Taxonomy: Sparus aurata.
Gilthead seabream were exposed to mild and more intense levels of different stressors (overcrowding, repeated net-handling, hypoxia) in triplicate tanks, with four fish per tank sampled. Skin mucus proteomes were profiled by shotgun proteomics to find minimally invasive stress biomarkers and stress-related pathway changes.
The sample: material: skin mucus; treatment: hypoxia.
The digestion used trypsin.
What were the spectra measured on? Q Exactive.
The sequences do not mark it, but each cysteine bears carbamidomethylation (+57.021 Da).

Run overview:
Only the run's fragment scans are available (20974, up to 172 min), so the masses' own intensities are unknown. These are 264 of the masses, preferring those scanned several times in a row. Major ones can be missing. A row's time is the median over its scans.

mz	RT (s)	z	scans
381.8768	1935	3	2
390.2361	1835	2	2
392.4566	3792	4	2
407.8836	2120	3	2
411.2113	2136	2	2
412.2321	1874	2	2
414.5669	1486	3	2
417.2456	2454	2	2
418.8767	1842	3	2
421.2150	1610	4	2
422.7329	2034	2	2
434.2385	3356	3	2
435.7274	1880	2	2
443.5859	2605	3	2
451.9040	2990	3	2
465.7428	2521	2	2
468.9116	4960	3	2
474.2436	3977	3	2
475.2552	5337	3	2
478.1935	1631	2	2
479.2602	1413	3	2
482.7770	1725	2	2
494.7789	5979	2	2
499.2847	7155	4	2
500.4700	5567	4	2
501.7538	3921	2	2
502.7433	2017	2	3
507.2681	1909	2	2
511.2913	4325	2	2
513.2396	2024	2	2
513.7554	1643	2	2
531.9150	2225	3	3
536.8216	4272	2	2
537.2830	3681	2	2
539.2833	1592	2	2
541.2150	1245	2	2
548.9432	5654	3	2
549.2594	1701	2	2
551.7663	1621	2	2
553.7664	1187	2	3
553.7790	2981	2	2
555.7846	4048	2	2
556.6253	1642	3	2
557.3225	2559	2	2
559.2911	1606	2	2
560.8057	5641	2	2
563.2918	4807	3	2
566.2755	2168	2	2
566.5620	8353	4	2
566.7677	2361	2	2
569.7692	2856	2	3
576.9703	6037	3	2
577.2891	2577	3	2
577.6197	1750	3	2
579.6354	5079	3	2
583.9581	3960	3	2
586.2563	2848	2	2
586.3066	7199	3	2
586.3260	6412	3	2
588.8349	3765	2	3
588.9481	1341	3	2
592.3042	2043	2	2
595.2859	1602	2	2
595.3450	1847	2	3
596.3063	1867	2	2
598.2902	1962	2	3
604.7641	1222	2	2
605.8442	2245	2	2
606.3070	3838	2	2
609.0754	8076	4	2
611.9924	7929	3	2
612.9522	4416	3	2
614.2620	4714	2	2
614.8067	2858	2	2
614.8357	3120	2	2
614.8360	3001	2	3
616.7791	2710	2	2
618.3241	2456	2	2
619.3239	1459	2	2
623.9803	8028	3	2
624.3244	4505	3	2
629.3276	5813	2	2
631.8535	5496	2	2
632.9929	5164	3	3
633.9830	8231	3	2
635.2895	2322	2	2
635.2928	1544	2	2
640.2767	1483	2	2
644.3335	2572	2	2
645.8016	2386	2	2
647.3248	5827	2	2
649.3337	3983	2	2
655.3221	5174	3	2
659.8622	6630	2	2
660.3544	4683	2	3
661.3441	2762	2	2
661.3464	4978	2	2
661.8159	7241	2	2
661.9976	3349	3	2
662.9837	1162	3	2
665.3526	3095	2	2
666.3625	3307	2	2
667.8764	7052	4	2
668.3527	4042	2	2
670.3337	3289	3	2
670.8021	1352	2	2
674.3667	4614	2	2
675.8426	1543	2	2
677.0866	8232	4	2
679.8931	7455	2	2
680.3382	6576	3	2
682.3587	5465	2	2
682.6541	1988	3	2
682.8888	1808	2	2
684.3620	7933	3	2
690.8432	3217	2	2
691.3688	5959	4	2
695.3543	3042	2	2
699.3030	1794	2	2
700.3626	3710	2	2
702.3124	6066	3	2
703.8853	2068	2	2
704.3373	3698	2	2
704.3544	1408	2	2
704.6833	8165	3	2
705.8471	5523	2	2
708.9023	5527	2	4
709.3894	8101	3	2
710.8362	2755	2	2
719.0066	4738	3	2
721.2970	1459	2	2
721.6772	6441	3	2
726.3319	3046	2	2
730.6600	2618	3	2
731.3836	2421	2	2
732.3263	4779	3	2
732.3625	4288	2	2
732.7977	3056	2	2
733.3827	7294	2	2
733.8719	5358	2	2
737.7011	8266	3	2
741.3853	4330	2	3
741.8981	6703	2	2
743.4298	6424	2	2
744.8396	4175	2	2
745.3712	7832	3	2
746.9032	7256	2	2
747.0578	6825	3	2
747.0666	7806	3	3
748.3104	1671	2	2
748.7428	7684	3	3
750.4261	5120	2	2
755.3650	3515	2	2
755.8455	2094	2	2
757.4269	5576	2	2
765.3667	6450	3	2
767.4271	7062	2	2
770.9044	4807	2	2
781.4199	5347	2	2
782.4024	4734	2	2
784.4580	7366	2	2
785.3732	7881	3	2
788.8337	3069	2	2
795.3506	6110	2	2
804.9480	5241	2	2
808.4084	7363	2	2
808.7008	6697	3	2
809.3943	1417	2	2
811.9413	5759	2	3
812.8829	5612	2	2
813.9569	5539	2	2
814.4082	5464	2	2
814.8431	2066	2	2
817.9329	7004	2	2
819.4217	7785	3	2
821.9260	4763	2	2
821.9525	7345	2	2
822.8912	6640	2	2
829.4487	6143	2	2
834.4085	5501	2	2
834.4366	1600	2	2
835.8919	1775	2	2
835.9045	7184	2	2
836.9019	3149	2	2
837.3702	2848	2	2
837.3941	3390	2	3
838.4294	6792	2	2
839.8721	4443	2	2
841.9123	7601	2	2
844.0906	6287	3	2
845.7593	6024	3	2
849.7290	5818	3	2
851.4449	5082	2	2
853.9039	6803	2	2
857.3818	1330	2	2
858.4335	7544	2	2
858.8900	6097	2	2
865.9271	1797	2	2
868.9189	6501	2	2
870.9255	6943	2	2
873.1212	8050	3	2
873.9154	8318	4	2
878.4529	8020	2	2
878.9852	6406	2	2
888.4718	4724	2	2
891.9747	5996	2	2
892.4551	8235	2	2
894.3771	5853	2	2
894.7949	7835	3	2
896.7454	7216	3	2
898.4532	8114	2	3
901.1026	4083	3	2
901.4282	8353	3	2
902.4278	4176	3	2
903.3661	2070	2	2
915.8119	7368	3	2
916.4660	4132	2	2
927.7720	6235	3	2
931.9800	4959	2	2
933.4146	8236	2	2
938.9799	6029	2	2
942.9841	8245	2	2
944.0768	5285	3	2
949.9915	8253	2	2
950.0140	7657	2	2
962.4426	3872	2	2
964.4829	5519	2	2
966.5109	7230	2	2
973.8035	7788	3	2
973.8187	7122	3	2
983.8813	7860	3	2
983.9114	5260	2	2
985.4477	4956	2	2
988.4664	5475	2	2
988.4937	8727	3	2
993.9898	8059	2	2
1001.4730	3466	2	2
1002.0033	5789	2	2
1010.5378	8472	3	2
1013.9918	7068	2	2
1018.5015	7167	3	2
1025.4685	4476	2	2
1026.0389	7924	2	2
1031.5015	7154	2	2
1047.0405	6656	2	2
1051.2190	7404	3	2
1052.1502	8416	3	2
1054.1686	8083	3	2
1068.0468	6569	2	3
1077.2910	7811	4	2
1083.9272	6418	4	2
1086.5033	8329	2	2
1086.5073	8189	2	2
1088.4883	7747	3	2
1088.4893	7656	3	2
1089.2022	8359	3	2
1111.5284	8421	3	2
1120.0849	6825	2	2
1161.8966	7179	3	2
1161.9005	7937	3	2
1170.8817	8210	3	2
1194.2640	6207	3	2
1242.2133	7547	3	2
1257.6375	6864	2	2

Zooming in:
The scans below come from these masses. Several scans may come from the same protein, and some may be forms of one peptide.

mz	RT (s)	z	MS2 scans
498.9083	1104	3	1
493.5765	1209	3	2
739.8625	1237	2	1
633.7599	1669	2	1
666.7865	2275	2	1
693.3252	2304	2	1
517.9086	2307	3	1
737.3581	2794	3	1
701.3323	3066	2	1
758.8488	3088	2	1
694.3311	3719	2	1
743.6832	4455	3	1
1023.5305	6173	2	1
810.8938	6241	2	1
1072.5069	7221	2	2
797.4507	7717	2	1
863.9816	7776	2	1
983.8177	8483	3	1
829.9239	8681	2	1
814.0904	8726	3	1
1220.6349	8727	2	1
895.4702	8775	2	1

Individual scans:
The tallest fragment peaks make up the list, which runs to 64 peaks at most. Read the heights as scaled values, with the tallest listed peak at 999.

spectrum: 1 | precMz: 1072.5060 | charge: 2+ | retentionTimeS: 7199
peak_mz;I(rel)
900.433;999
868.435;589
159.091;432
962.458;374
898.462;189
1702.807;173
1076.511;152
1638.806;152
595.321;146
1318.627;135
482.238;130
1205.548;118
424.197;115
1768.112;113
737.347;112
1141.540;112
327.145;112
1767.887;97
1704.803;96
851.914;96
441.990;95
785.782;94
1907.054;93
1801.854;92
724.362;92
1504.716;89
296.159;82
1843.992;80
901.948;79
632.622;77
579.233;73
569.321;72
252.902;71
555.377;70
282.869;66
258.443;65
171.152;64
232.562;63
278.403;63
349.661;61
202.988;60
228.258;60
Ranking:
1) THTGDKPYSCKTCGKTFR, doubtful
Protein: C2H2-type domain-containing protein (A0A671VQP3), if the peptide is right
Fragment assignments:
y12: 1504.716
b7: 737.347
b8: 900.433

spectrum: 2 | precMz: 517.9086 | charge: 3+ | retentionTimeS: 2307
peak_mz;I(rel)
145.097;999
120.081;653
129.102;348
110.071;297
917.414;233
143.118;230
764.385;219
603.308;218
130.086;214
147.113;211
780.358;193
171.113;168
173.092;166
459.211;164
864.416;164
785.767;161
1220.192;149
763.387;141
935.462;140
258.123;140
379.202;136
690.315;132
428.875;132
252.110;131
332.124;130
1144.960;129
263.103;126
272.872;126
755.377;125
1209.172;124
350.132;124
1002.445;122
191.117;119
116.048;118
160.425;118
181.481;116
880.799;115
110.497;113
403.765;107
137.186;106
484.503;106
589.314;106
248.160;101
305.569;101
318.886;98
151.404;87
Ranking:
1) TAFDSIHNSEAMTK, fairly confident
Protein: Apolipoprotein C-I (A0A2R2UL18)
Fragment assignments:
y1: 147.113
y2: 248.160
y3: 379.202
y7: 780.358
y8: 917.414
y8 2+: 459.211
y12 2+: 690.315
b2: 173.092
y1-H2O: 129.102
y1-NH3: 130.086
a2: 145.097
int HN: 252.110
int FD: 263.103
int FDS-H2O: 332.124
int FDS: 350.132
immonium H: 110.071
immonium F: 120.081

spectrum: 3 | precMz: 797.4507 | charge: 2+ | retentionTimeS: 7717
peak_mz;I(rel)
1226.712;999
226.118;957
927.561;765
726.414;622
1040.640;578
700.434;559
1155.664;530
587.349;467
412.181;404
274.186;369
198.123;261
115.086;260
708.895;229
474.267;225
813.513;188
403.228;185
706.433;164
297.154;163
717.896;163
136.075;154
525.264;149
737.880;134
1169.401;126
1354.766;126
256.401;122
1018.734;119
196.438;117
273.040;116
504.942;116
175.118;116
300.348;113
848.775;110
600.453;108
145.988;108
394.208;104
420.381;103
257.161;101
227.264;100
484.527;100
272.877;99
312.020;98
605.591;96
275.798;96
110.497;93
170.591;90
Ranking:
1) AAPQADLNLILAEVR, confident
Protein: Keratin, type I cytoskeletal 13-like (LOC115576003, A0A671WE89) (or a close relative)
Fragment assignments:
y1: 175.118
y2: 274.186
y3: 403.228
y4: 474.267
y5: 587.349
y6: 700.434
y7: 813.513
y8: 927.561
y9: 1040.640
y10: 1155.664
y11: 1226.712
y12: 1354.766
y13 2+: 726.414
y2-NH3: 257.161
y13-NH3 2+: 717.896
a2: 115.086
int PQ-CO: 198.123
int PQ: 226.118
int APQ: 297.154
int PQAD: 412.181
int PQADL: 525.264

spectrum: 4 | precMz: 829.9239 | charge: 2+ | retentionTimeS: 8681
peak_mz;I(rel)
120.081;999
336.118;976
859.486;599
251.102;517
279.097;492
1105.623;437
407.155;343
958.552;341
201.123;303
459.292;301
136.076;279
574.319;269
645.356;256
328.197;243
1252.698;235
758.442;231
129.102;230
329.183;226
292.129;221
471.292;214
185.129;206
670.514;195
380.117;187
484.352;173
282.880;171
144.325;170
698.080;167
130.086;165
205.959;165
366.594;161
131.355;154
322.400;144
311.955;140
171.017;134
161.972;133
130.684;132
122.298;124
Ranking:
1) DYGAFFVTIADLQAK, confident
Protein: Keratin, type I cytoskeletal 13-like (LOC115576003, A0A671WE89) (or a close relative)
Fragment assignments:
y4: 459.292
y5: 574.319
y6: 645.356
y7: 758.442
y8: 859.486
y9: 958.552
y10: 1105.623
y11: 1252.698
b2: 279.097
b3: 336.118
b4: 407.155
y1-H2O: 129.102
y1-NH3: 130.086
y2-NH3: 201.123
y3-H2O: 328.197
y3-NH3: 329.183
a2: 251.102
int IA: 185.129
int YGA: 292.129
immonium F: 120.081
immonium Y: 136.076

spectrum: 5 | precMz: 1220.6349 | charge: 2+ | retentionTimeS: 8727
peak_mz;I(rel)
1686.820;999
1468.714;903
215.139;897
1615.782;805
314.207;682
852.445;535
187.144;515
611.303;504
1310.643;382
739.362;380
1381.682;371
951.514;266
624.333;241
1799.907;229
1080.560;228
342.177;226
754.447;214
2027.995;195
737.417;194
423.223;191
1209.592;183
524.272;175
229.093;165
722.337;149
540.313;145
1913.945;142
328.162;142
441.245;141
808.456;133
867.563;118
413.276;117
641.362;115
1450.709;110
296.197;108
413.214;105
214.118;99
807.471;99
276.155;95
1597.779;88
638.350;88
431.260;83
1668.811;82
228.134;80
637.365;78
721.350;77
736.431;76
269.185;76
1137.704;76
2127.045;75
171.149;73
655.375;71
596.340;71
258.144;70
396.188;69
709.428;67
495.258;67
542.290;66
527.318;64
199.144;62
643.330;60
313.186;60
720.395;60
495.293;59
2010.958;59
Ranking:
1) TLVVNNLAFSATEEVLQSTFEK, confident
Protein: Nucleolin (ncl, A0A671Z3U5)
Fragment assignments:
y2: 276.155
y3: 423.223
y4: 524.272
y5: 611.303
y6: 739.362
y7: 852.445
y8: 951.514
y9: 1080.560
y10: 1209.592
y11: 1310.643
y12: 1381.682
y13: 1468.714
y14: 1615.782
y15: 1686.820
y16: 1799.907
y17: 1913.945
y18: 2027.995
y19: 2127.045
b2: 215.139
b3: 314.207
b4: 413.276
b5: 527.318
b6: 641.362
b7: 754.447
y2-H2O: 258.144
y6-H2O: 721.350
y6-NH3: 722.337
y13-H2O: 1450.709
y14-H2O: 1597.779
y15-H2O: 1668.811
y18-NH3: 2010.958
b3-H2O: 296.197
b6-NH3: 624.333
b7-H2O: 736.431
b7-NH3: 737.417
b8-H2O: 807.471
b8-NH3: 808.456
a2: 187.144
int VV-CO: 171.149
int VV: 199.144
int VN: 214.118
int NL: 228.134
int NN: 229.093
int VVN: 313.186
int VNN: 328.162
int NNL: 342.177
int NNLA: 413.214
int VNNL: 441.245

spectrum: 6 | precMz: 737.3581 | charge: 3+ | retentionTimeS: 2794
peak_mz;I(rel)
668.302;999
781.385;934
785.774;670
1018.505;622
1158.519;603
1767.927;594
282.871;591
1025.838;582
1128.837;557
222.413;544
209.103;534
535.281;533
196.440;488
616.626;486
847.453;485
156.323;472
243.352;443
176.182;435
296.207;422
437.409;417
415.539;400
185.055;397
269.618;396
Ranking:
1) SSVLM[Oxidation]DIHVAVTCSYQLDR, tentative
Protein: Conserved oligomeric Golgi complex subunit 2 (COG2, A0A671TUU4), if the peptide is right
Fragment assignments:
y6: 781.385
y17 2+: 1018.505
b10 2+: 535.281

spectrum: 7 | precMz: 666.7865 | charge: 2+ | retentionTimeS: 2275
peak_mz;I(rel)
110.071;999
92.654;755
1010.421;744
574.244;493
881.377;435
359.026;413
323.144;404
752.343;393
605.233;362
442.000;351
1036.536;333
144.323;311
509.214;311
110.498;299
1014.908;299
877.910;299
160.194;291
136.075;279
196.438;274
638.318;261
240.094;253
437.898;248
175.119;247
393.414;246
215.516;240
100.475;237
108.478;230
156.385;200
Ranking:
1) ANHEEDLMSMR, confident
Protein: Keratin, type I cytoskeletal 13-like (LOC115576003, A0A671WE89) (or a close relative)
Fragment assignments:
y1: 175.119
y6: 752.343
y7: 881.377
y8: 1010.421
y9 2+: 574.244
b3: 323.144
immonium H: 110.071

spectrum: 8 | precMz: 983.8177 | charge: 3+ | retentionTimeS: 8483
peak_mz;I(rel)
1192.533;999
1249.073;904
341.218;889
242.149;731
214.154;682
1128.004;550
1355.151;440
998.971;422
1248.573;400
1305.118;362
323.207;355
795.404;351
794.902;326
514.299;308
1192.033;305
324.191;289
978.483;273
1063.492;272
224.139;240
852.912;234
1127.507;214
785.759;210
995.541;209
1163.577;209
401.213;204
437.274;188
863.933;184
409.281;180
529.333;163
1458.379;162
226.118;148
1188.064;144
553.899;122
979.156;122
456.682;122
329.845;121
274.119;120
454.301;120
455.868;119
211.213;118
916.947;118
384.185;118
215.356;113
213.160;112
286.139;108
Ranking:
1) QLVILEEEYEDISMDTLREELPER, fairly confident
Protein: Glia maturation factor (gmfg, A0A671UPP9)
Fragment assignments:
y3: 401.213
y4: 514.299
y13 2+: 794.902
y18 2+: 1127.507
y19 2+: 1192.033
y20 2+: 1248.573
y21 2+: 1305.118
b2: 242.149
b3: 341.218
b4: 454.301
y3-NH3: 384.185
b2-H2O: 224.139
b3-H2O: 323.207
b3-NH3: 324.191
b4-NH3: 437.274
a2: 214.154
int LV: 213.160
y13 2+ M+1: 795.404
y18 2+ M+1: 1128.004
y20 2+ M+1: 1249.073

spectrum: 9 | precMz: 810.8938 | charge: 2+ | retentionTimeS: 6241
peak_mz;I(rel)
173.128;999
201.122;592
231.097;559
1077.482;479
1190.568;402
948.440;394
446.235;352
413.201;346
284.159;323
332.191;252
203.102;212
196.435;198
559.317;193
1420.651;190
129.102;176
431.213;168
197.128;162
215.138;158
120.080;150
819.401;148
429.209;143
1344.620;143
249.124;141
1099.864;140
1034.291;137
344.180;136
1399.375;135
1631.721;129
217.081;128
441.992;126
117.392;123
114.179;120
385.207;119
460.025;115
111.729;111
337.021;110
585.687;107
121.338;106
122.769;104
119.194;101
Ranking:
1) SITELEEEMLNGQK, confident
Protein: Glycerol-3-phosphate dehydrogenase [NAD(+)] (LOC115577296, A0A671WUQ5)
Fragment assignments:
y3: 332.191
y4: 446.235
y5: 559.317
y7: 819.401
y8: 948.440
y9: 1077.482
y10: 1190.568
y12: 1420.651
b2: 201.122
b4: 431.213
y1-H2O: 129.102
y4-NH3: 429.209
b3-H2O: 284.159
b4-H2O: 413.201
a2: 173.128
int IT-H2O: 197.128
int TE-CO: 203.102
int IT: 215.138
int TE: 231.097
int ITE: 344.180

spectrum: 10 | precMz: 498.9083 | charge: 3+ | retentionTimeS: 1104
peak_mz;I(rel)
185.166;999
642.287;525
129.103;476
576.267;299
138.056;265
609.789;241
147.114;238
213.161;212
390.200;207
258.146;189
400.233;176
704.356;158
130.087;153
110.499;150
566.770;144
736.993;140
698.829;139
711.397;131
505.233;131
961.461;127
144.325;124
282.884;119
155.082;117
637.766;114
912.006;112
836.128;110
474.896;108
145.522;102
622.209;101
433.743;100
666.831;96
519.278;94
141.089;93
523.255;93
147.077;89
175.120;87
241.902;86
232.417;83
Ranking:
1) VLSSM[Oxidation]EQKADNEK, confident
Protein: 14-3-3 domain-containing protein (ywhaz, A0A671TNW1)
Fragment assignments:
y1: 147.114
y3: 390.200
y4: 505.233
y5: 576.267
y6: 704.356
y8: 961.461
b2: 213.161
y1-H2O: 129.103
y1-NH3: 130.087
y2-H2O: 258.146
a2: 185.166

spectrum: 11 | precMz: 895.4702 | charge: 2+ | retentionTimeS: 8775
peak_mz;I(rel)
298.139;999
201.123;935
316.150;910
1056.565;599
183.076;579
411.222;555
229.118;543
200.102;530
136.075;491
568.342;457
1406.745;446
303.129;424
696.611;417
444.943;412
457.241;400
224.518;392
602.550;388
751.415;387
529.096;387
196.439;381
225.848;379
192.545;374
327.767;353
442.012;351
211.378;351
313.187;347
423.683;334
Ranking:
1) DLSLYTLLHQTLAQSS, tentative
Protein: CARD domain-containing protein (A0A671UWN0), if the peptide is right
Fragment assignments:
b2: 229.118
b3: 316.150
b9: 1056.565
y3-H2O: 303.129
b3-H2O: 298.139
b4-H2O: 411.222
a2: 201.123
int AQ: 200.102
int LAQ: 313.187
immonium Y: 136.075

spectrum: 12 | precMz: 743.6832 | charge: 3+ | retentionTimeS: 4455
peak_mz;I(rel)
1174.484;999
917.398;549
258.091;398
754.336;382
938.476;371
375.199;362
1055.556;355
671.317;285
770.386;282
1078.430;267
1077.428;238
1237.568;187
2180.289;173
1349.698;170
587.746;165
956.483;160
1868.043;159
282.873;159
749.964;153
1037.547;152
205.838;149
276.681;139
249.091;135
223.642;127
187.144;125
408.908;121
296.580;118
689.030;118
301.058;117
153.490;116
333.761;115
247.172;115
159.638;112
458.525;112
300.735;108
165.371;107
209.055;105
Ranking:
1) KPVADCVVSVPCYYTDAER, fairly confident
Protein: Heat shock protein 4b (HSPA4, A0A671WZR4)
Fragment assignments:
y3: 375.199
y6: 754.336
y7: 917.398
y8: 1077.428
y9: 1174.484
y9 2+: 587.746
b6: 671.317
b7: 770.386
b9: 956.483
b10: 1055.556
b9-H2O: 938.476
b10-H2O: 1037.547
int PC: 258.091
y8 M+1: 1078.430

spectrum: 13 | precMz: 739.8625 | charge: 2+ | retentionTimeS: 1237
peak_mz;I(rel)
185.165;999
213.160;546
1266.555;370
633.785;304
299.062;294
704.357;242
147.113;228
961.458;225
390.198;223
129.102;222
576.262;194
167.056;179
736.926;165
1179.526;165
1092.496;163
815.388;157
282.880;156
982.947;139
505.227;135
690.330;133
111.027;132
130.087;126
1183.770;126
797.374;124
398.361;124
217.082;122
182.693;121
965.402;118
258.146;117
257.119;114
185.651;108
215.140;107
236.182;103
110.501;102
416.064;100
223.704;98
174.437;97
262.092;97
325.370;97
Against scan 10, this peptide measures about 15.99 Da lighter. The peaks in common include that scan's b2, y1, y3, y4, y5, y6 and y8.
Ranking:
1) VLSSMEQKADNEK, confident
Protein: 14-3-3 domain-containing protein (ywhaz, A0A671TNW1)
Fragment assignments:
y1: 147.113
y3: 390.198
y4: 505.227
y5: 576.262
y6: 704.357
y8: 961.458
y9: 1092.496
y10: 1179.526
y11: 1266.555
y11 2+: 633.785
y12 2+: 690.330
b2: 213.160
y1-H2O: 129.102
y1-NH3: 130.087
y2-H2O: 258.146
y7-NH3: 815.388
a2: 185.165

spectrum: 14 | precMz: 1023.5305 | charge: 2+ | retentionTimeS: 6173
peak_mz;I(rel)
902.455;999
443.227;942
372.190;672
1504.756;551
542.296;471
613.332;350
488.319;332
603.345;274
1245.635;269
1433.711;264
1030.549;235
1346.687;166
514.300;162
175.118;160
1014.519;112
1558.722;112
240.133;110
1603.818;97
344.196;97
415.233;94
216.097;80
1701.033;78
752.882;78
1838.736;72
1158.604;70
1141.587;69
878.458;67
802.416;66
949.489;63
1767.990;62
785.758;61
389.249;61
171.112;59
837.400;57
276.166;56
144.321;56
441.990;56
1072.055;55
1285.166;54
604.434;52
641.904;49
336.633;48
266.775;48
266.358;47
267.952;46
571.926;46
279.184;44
Ranking:
1) [Gln->pyro-Glu]-QFLAVASTSQKPSDDVLTR, confident
Protein: CAP, adenylate cyclase-associated protein 1 (yeast) (CAP1, A0A671UB66)
Fragment assignments:
y1: 175.118
y2: 276.166
y3: 389.249
y4: 488.319
y5: 603.345
y8: 902.455
y9: 1030.549
y10: 1158.604
y11: 1245.635
y12: 1346.687
y13: 1433.711
y14: 1504.756
y14 2+: 752.882
y15: 1603.818
y15 2+: 802.416
b3: 372.190
b4: 443.227
b5: 542.296
b6: 613.332
b15: 1558.722
y10-NH3: 1141.587
a3: 344.196
a4: 415.233
a5: 514.300
prec-H2O 2+: 1014.519
int AV: 171.112
int SQ: 216.097

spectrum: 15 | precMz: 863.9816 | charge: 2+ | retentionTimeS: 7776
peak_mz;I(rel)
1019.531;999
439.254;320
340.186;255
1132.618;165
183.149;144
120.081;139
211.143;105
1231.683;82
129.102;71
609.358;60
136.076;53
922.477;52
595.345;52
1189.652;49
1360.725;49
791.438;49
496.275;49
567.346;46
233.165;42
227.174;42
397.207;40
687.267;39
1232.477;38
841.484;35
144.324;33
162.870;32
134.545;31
Ranking:
1) GVPIEVIPMAYVPVSR, fairly confident
Protein: Ribose-5-phosphate isomerase (RPIA, A0A671Y390)
Fragment assignments:
y7: 791.438
y8: 922.477
y9: 1019.531
y10: 1132.618
y11: 1231.683
y12: 1360.725
b5: 496.275
b6: 595.345
a2: 129.102
a6: 567.346
int PI-CO: 183.149
int PI: 211.143
int PIE: 340.186
int VPIE: 439.254
immonium Y: 136.076

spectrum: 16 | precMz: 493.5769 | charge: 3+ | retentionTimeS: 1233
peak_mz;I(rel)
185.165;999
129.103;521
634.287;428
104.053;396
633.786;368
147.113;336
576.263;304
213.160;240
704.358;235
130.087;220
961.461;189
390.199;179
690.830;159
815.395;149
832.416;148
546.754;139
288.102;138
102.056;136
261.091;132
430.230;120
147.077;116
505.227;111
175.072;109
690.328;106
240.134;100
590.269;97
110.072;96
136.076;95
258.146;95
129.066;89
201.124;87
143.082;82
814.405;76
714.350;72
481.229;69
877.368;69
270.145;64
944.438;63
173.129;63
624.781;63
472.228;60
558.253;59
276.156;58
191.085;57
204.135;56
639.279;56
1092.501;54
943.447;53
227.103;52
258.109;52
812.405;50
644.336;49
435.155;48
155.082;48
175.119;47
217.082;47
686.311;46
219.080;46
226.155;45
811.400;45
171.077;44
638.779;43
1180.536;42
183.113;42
The same neutral mass as scan 13, at another charge and at about the same time. Recurring here: scan 13's y3, y4, y5, y6, y8, y9, y11 2+ and y12 2+.
Ranking:
1) VLSSMEQKADNEK, confident
Protein: 14-3-3 domain-containing protein (ywhaz, A0A671TNW1)
Fragment assignments:
y1: 147.113
y2: 276.156
y3: 390.199
y4: 505.227
y5: 576.263
y6: 704.358
y7: 832.416
y8: 961.461
y8 2+: 481.229
y9: 1092.501
y9 2+: 546.754
y10 2+: 590.269
y11 2+: 633.786
y12 2+: 690.328
b2: 213.160
y1-H2O: 129.103
y1-NH3: 130.087
y2-H2O: 258.146
y5-H2O: 558.253
y7-H2O: 814.405
y7-NH3: 815.395
y8-H2O: 943.447
y8-NH3: 944.438
y8-H2O 2+: 472.228
y11-H2O 2+: 624.781
a2: 185.165
int SS-CO: 147.077
int LS-CO: 173.129
int SS: 175.072
int LS-H2O: 183.113
int SM-CO: 191.085
int LS: 201.124
int SM: 219.080
int EQ: 258.109
int ME: 261.091
int SSME: 435.155
immonium E: 102.056
immonium M: 104.053
y11 2+ M+1: 634.287
y12 2+ M+1: 690.830

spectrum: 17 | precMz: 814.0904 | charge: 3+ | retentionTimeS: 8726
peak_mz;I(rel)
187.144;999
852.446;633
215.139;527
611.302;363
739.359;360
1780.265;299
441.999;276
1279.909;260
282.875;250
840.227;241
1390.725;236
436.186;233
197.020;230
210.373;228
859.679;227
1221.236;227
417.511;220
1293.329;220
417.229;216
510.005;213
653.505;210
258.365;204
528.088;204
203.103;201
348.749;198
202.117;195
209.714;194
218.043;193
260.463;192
The same neutral mass as scan 5, in a different charge state and at about the same time. Recurring here: scan 5's b2, y5, y6 and y7.
Ranking:
1) TLVVNNLAFSATEEVLQSTFEK, tentative
Protein: Nucleolin (ncl, A0A671Z3U5), if the peptide is right
Fragment assignments:
y5: 611.302
y6: 739.359
y7: 852.446
b2: 215.139
a2: 187.144

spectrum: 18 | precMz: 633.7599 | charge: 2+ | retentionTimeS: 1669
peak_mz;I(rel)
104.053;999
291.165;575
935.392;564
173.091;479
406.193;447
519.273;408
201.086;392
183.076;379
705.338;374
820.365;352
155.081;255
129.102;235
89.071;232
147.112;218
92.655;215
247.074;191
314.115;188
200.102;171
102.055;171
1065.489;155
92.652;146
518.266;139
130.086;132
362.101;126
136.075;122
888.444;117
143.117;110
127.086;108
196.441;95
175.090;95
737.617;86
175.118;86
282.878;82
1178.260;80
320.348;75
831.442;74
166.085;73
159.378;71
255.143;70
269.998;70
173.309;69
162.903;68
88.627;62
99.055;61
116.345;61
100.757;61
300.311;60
Ranking:
1) EAMDDGEIDGSK, confident
Protein: Nucleolin (ncl, A0A671Z3U5)
Fragment assignments:
y1: 147.112
y3: 291.165
y4: 406.193
y5: 519.273
y7: 705.338
y8: 820.365
y9: 935.392
b2: 201.086
y1-H2O: 129.102
y1-NH3: 130.086
b2-H2O: 183.076
b3-H2O: 314.115
a1: 102.055
a2: 173.091
int MD: 247.074
int MDD: 362.101
immonium M: 104.053

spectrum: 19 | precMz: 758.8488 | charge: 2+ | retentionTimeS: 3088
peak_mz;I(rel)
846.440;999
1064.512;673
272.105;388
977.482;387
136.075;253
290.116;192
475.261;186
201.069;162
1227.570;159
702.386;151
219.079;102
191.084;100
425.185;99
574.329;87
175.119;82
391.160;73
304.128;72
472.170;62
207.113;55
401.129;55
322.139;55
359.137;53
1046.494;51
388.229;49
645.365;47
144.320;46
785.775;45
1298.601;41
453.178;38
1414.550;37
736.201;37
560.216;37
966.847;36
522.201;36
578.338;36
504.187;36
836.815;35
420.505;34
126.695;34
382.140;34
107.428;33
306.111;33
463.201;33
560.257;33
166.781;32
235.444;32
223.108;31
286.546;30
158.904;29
Ranking:
1) MSAYSMSGGAVSGGVR, confident
Protein: Keratin, type I cytoskeletal 13-like (LOC115576003, A0A671WE89) (or a close relative)
Fragment assignments:
y1: 175.119
y4: 388.229
y5: 475.261
y6: 574.329
y7: 645.365
y8: 702.386
y10: 846.440
y11: 977.482
y12: 1064.512
y13: 1227.570
y14: 1298.601
b2: 219.079
b3: 290.116
b4: 453.178
y12-H2O: 1046.494
b2-H2O: 201.069
b3-H2O: 272.105
b5-H2O: 522.201
a2: 191.084
a4: 425.185
int SAY-H2O: 304.128
int SMS: 306.111
int SAY: 322.139
int YSM: 382.140
immonium Y: 136.075

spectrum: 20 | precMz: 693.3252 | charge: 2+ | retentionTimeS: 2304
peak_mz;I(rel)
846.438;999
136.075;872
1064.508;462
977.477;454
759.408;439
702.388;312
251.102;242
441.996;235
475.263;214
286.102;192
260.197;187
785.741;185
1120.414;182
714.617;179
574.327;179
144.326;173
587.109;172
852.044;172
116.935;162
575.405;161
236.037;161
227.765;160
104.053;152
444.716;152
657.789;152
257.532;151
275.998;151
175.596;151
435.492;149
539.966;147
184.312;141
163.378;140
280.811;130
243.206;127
Relative to scan 19, the neutral mass is about 131.05 Da lighter. Recurring here: that scan's y5, y6, y8, y10, y11 and y12.
Ranking:
1) SAYSMSGGAVSGGVR, confident
Protein: Keratin, type I cytoskeletal 13-like (LOC115576003, A0A671WE89) (or a close relative)
Fragment assignments:
y5: 475.263
y6: 574.327
y8: 702.388
y9: 759.408
y10: 846.438
y11: 977.477
y12: 1064.508
int YS: 251.102
immonium M: 104.053
immonium Y: 136.075

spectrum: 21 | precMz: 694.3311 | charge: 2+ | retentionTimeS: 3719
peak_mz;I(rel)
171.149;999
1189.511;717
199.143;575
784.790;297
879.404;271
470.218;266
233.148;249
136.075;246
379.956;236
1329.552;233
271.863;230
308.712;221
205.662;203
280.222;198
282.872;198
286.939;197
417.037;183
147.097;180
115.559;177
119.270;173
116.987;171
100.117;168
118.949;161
Ranking:
1) VVLACCSEFFR, tentative
Protein: Zinc finger and BTB domain-containing protein 44 (ZBTB44, A0A671UK60), if the peptide is right
Fragment assignments:
y9: 1189.511
b2: 199.143
a2: 171.149

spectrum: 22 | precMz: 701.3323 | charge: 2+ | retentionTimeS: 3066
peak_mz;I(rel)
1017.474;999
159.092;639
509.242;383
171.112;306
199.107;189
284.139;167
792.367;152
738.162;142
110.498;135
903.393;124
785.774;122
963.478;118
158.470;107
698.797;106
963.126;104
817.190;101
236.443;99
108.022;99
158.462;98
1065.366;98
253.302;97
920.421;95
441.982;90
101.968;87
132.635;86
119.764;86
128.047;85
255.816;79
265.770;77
Ranking:
1) TPWPQGTECVAR, fairly confident
Protein: Tyrosine-protein kinase (CSK, A0A671WV05)
Fragment assignments:
y7: 792.367
y8: 920.421
y9: 1017.474
y9 2+: 509.242
b2: 199.107
y8-NH3: 903.393
a2: 171.112
int PW: 284.139
immonium W: 159.092

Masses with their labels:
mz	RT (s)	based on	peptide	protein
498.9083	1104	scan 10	VLSSM[Oxidation]EQKADNEK	ywhaz
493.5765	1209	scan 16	VLSSMEQKADNEK	ywhaz
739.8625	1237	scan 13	VLSSMEQKADNEK	ywhaz
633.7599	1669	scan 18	EAMDDGEIDGSK	ncl
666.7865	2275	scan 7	ANHEEDLMSMR	Keratin, type I cytoskeletal 13-like (A0A671WE89) (or a close relative)
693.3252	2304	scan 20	SAYSMSGGAVSGGVR	Keratin, type I cytoskeletal 13-like (A0A671WE89) (or a close relative)
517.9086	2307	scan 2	TAFDSIHNSEAMTK	Apolipoprotein C-I (A0A2R2UL18)
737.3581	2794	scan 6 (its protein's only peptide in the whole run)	SSVLM[Oxidation]DIHVAVTCSYQLDR (uncertain)	COG2, if the peptide is right (rests on one peptide)
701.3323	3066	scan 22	TPWPQGTECVAR	CSK
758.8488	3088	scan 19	MSAYSMSGGAVSGGVR	Keratin, type I cytoskeletal 13-like (A0A671WE89) (or a close relative)
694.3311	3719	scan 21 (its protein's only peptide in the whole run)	VVLACCSEFFR (uncertain)	ZBTB44, if the peptide is right (rests on one peptide)
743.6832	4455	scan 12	KPVADCVVSVPCYYTDAER	HSPA4
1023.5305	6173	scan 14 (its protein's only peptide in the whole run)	[Gln->pyro-Glu]-QFLAVASTSQKPSDDVLTR	CAP1 (rests on one peptide)
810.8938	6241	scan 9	SITELEEEMLNGQK	Glycerol-3-phosphate dehydrogenase [NAD(+)] (A0A671WUQ5)
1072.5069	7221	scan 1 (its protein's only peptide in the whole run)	THTGDKPYSCKTCGKTFR (only a guess)	C2H2-type domain-containing protein (A0A671VQP3), if the peptide is right (rests on one peptide)
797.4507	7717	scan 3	AAPQADLNLILAEVR	Keratin, type I cytoskeletal 13-like (A0A671WE89) (or a close relative)
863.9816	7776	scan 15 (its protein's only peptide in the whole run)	GVPIEVIPMAYVPVSR	RPIA (rests on one peptide)
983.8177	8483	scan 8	QLVILEEEYEDISMDTLREELPER	gmfg
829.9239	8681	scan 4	DYGAFFVTIADLQAK	Keratin, type I cytoskeletal 13-like (A0A671WE89) (or a close relative)
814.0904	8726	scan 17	TLVVNNLAFSATEEVLQSTFEK (uncertain)	ncl, if the peptide is right
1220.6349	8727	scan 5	TLVVNNLAFSATEEVLQSTFEK	ncl
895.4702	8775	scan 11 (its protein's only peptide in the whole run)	DLSLYTLLHQTLAQSS (uncertain)	CARD domain-containing protein (A0A671UWN0), if the peptide is right (rests on one peptide)

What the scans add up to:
- Scans 3, 4, 7, 19 and 20: 5 peptides of Keratin, type I cytoskeletal 13-like (LOC115576003, A0A671WE89). These scans cover residues 24-39, 147-161, 237-247 and 260-274 of its 409 residues.
- Scans 5 and 18: 2 peptides of Nucleolin (ncl, A0A671Z3U5). These scans cover residues 449-470 and 591-602 of its 694 residues. Scan 17 may belong here too.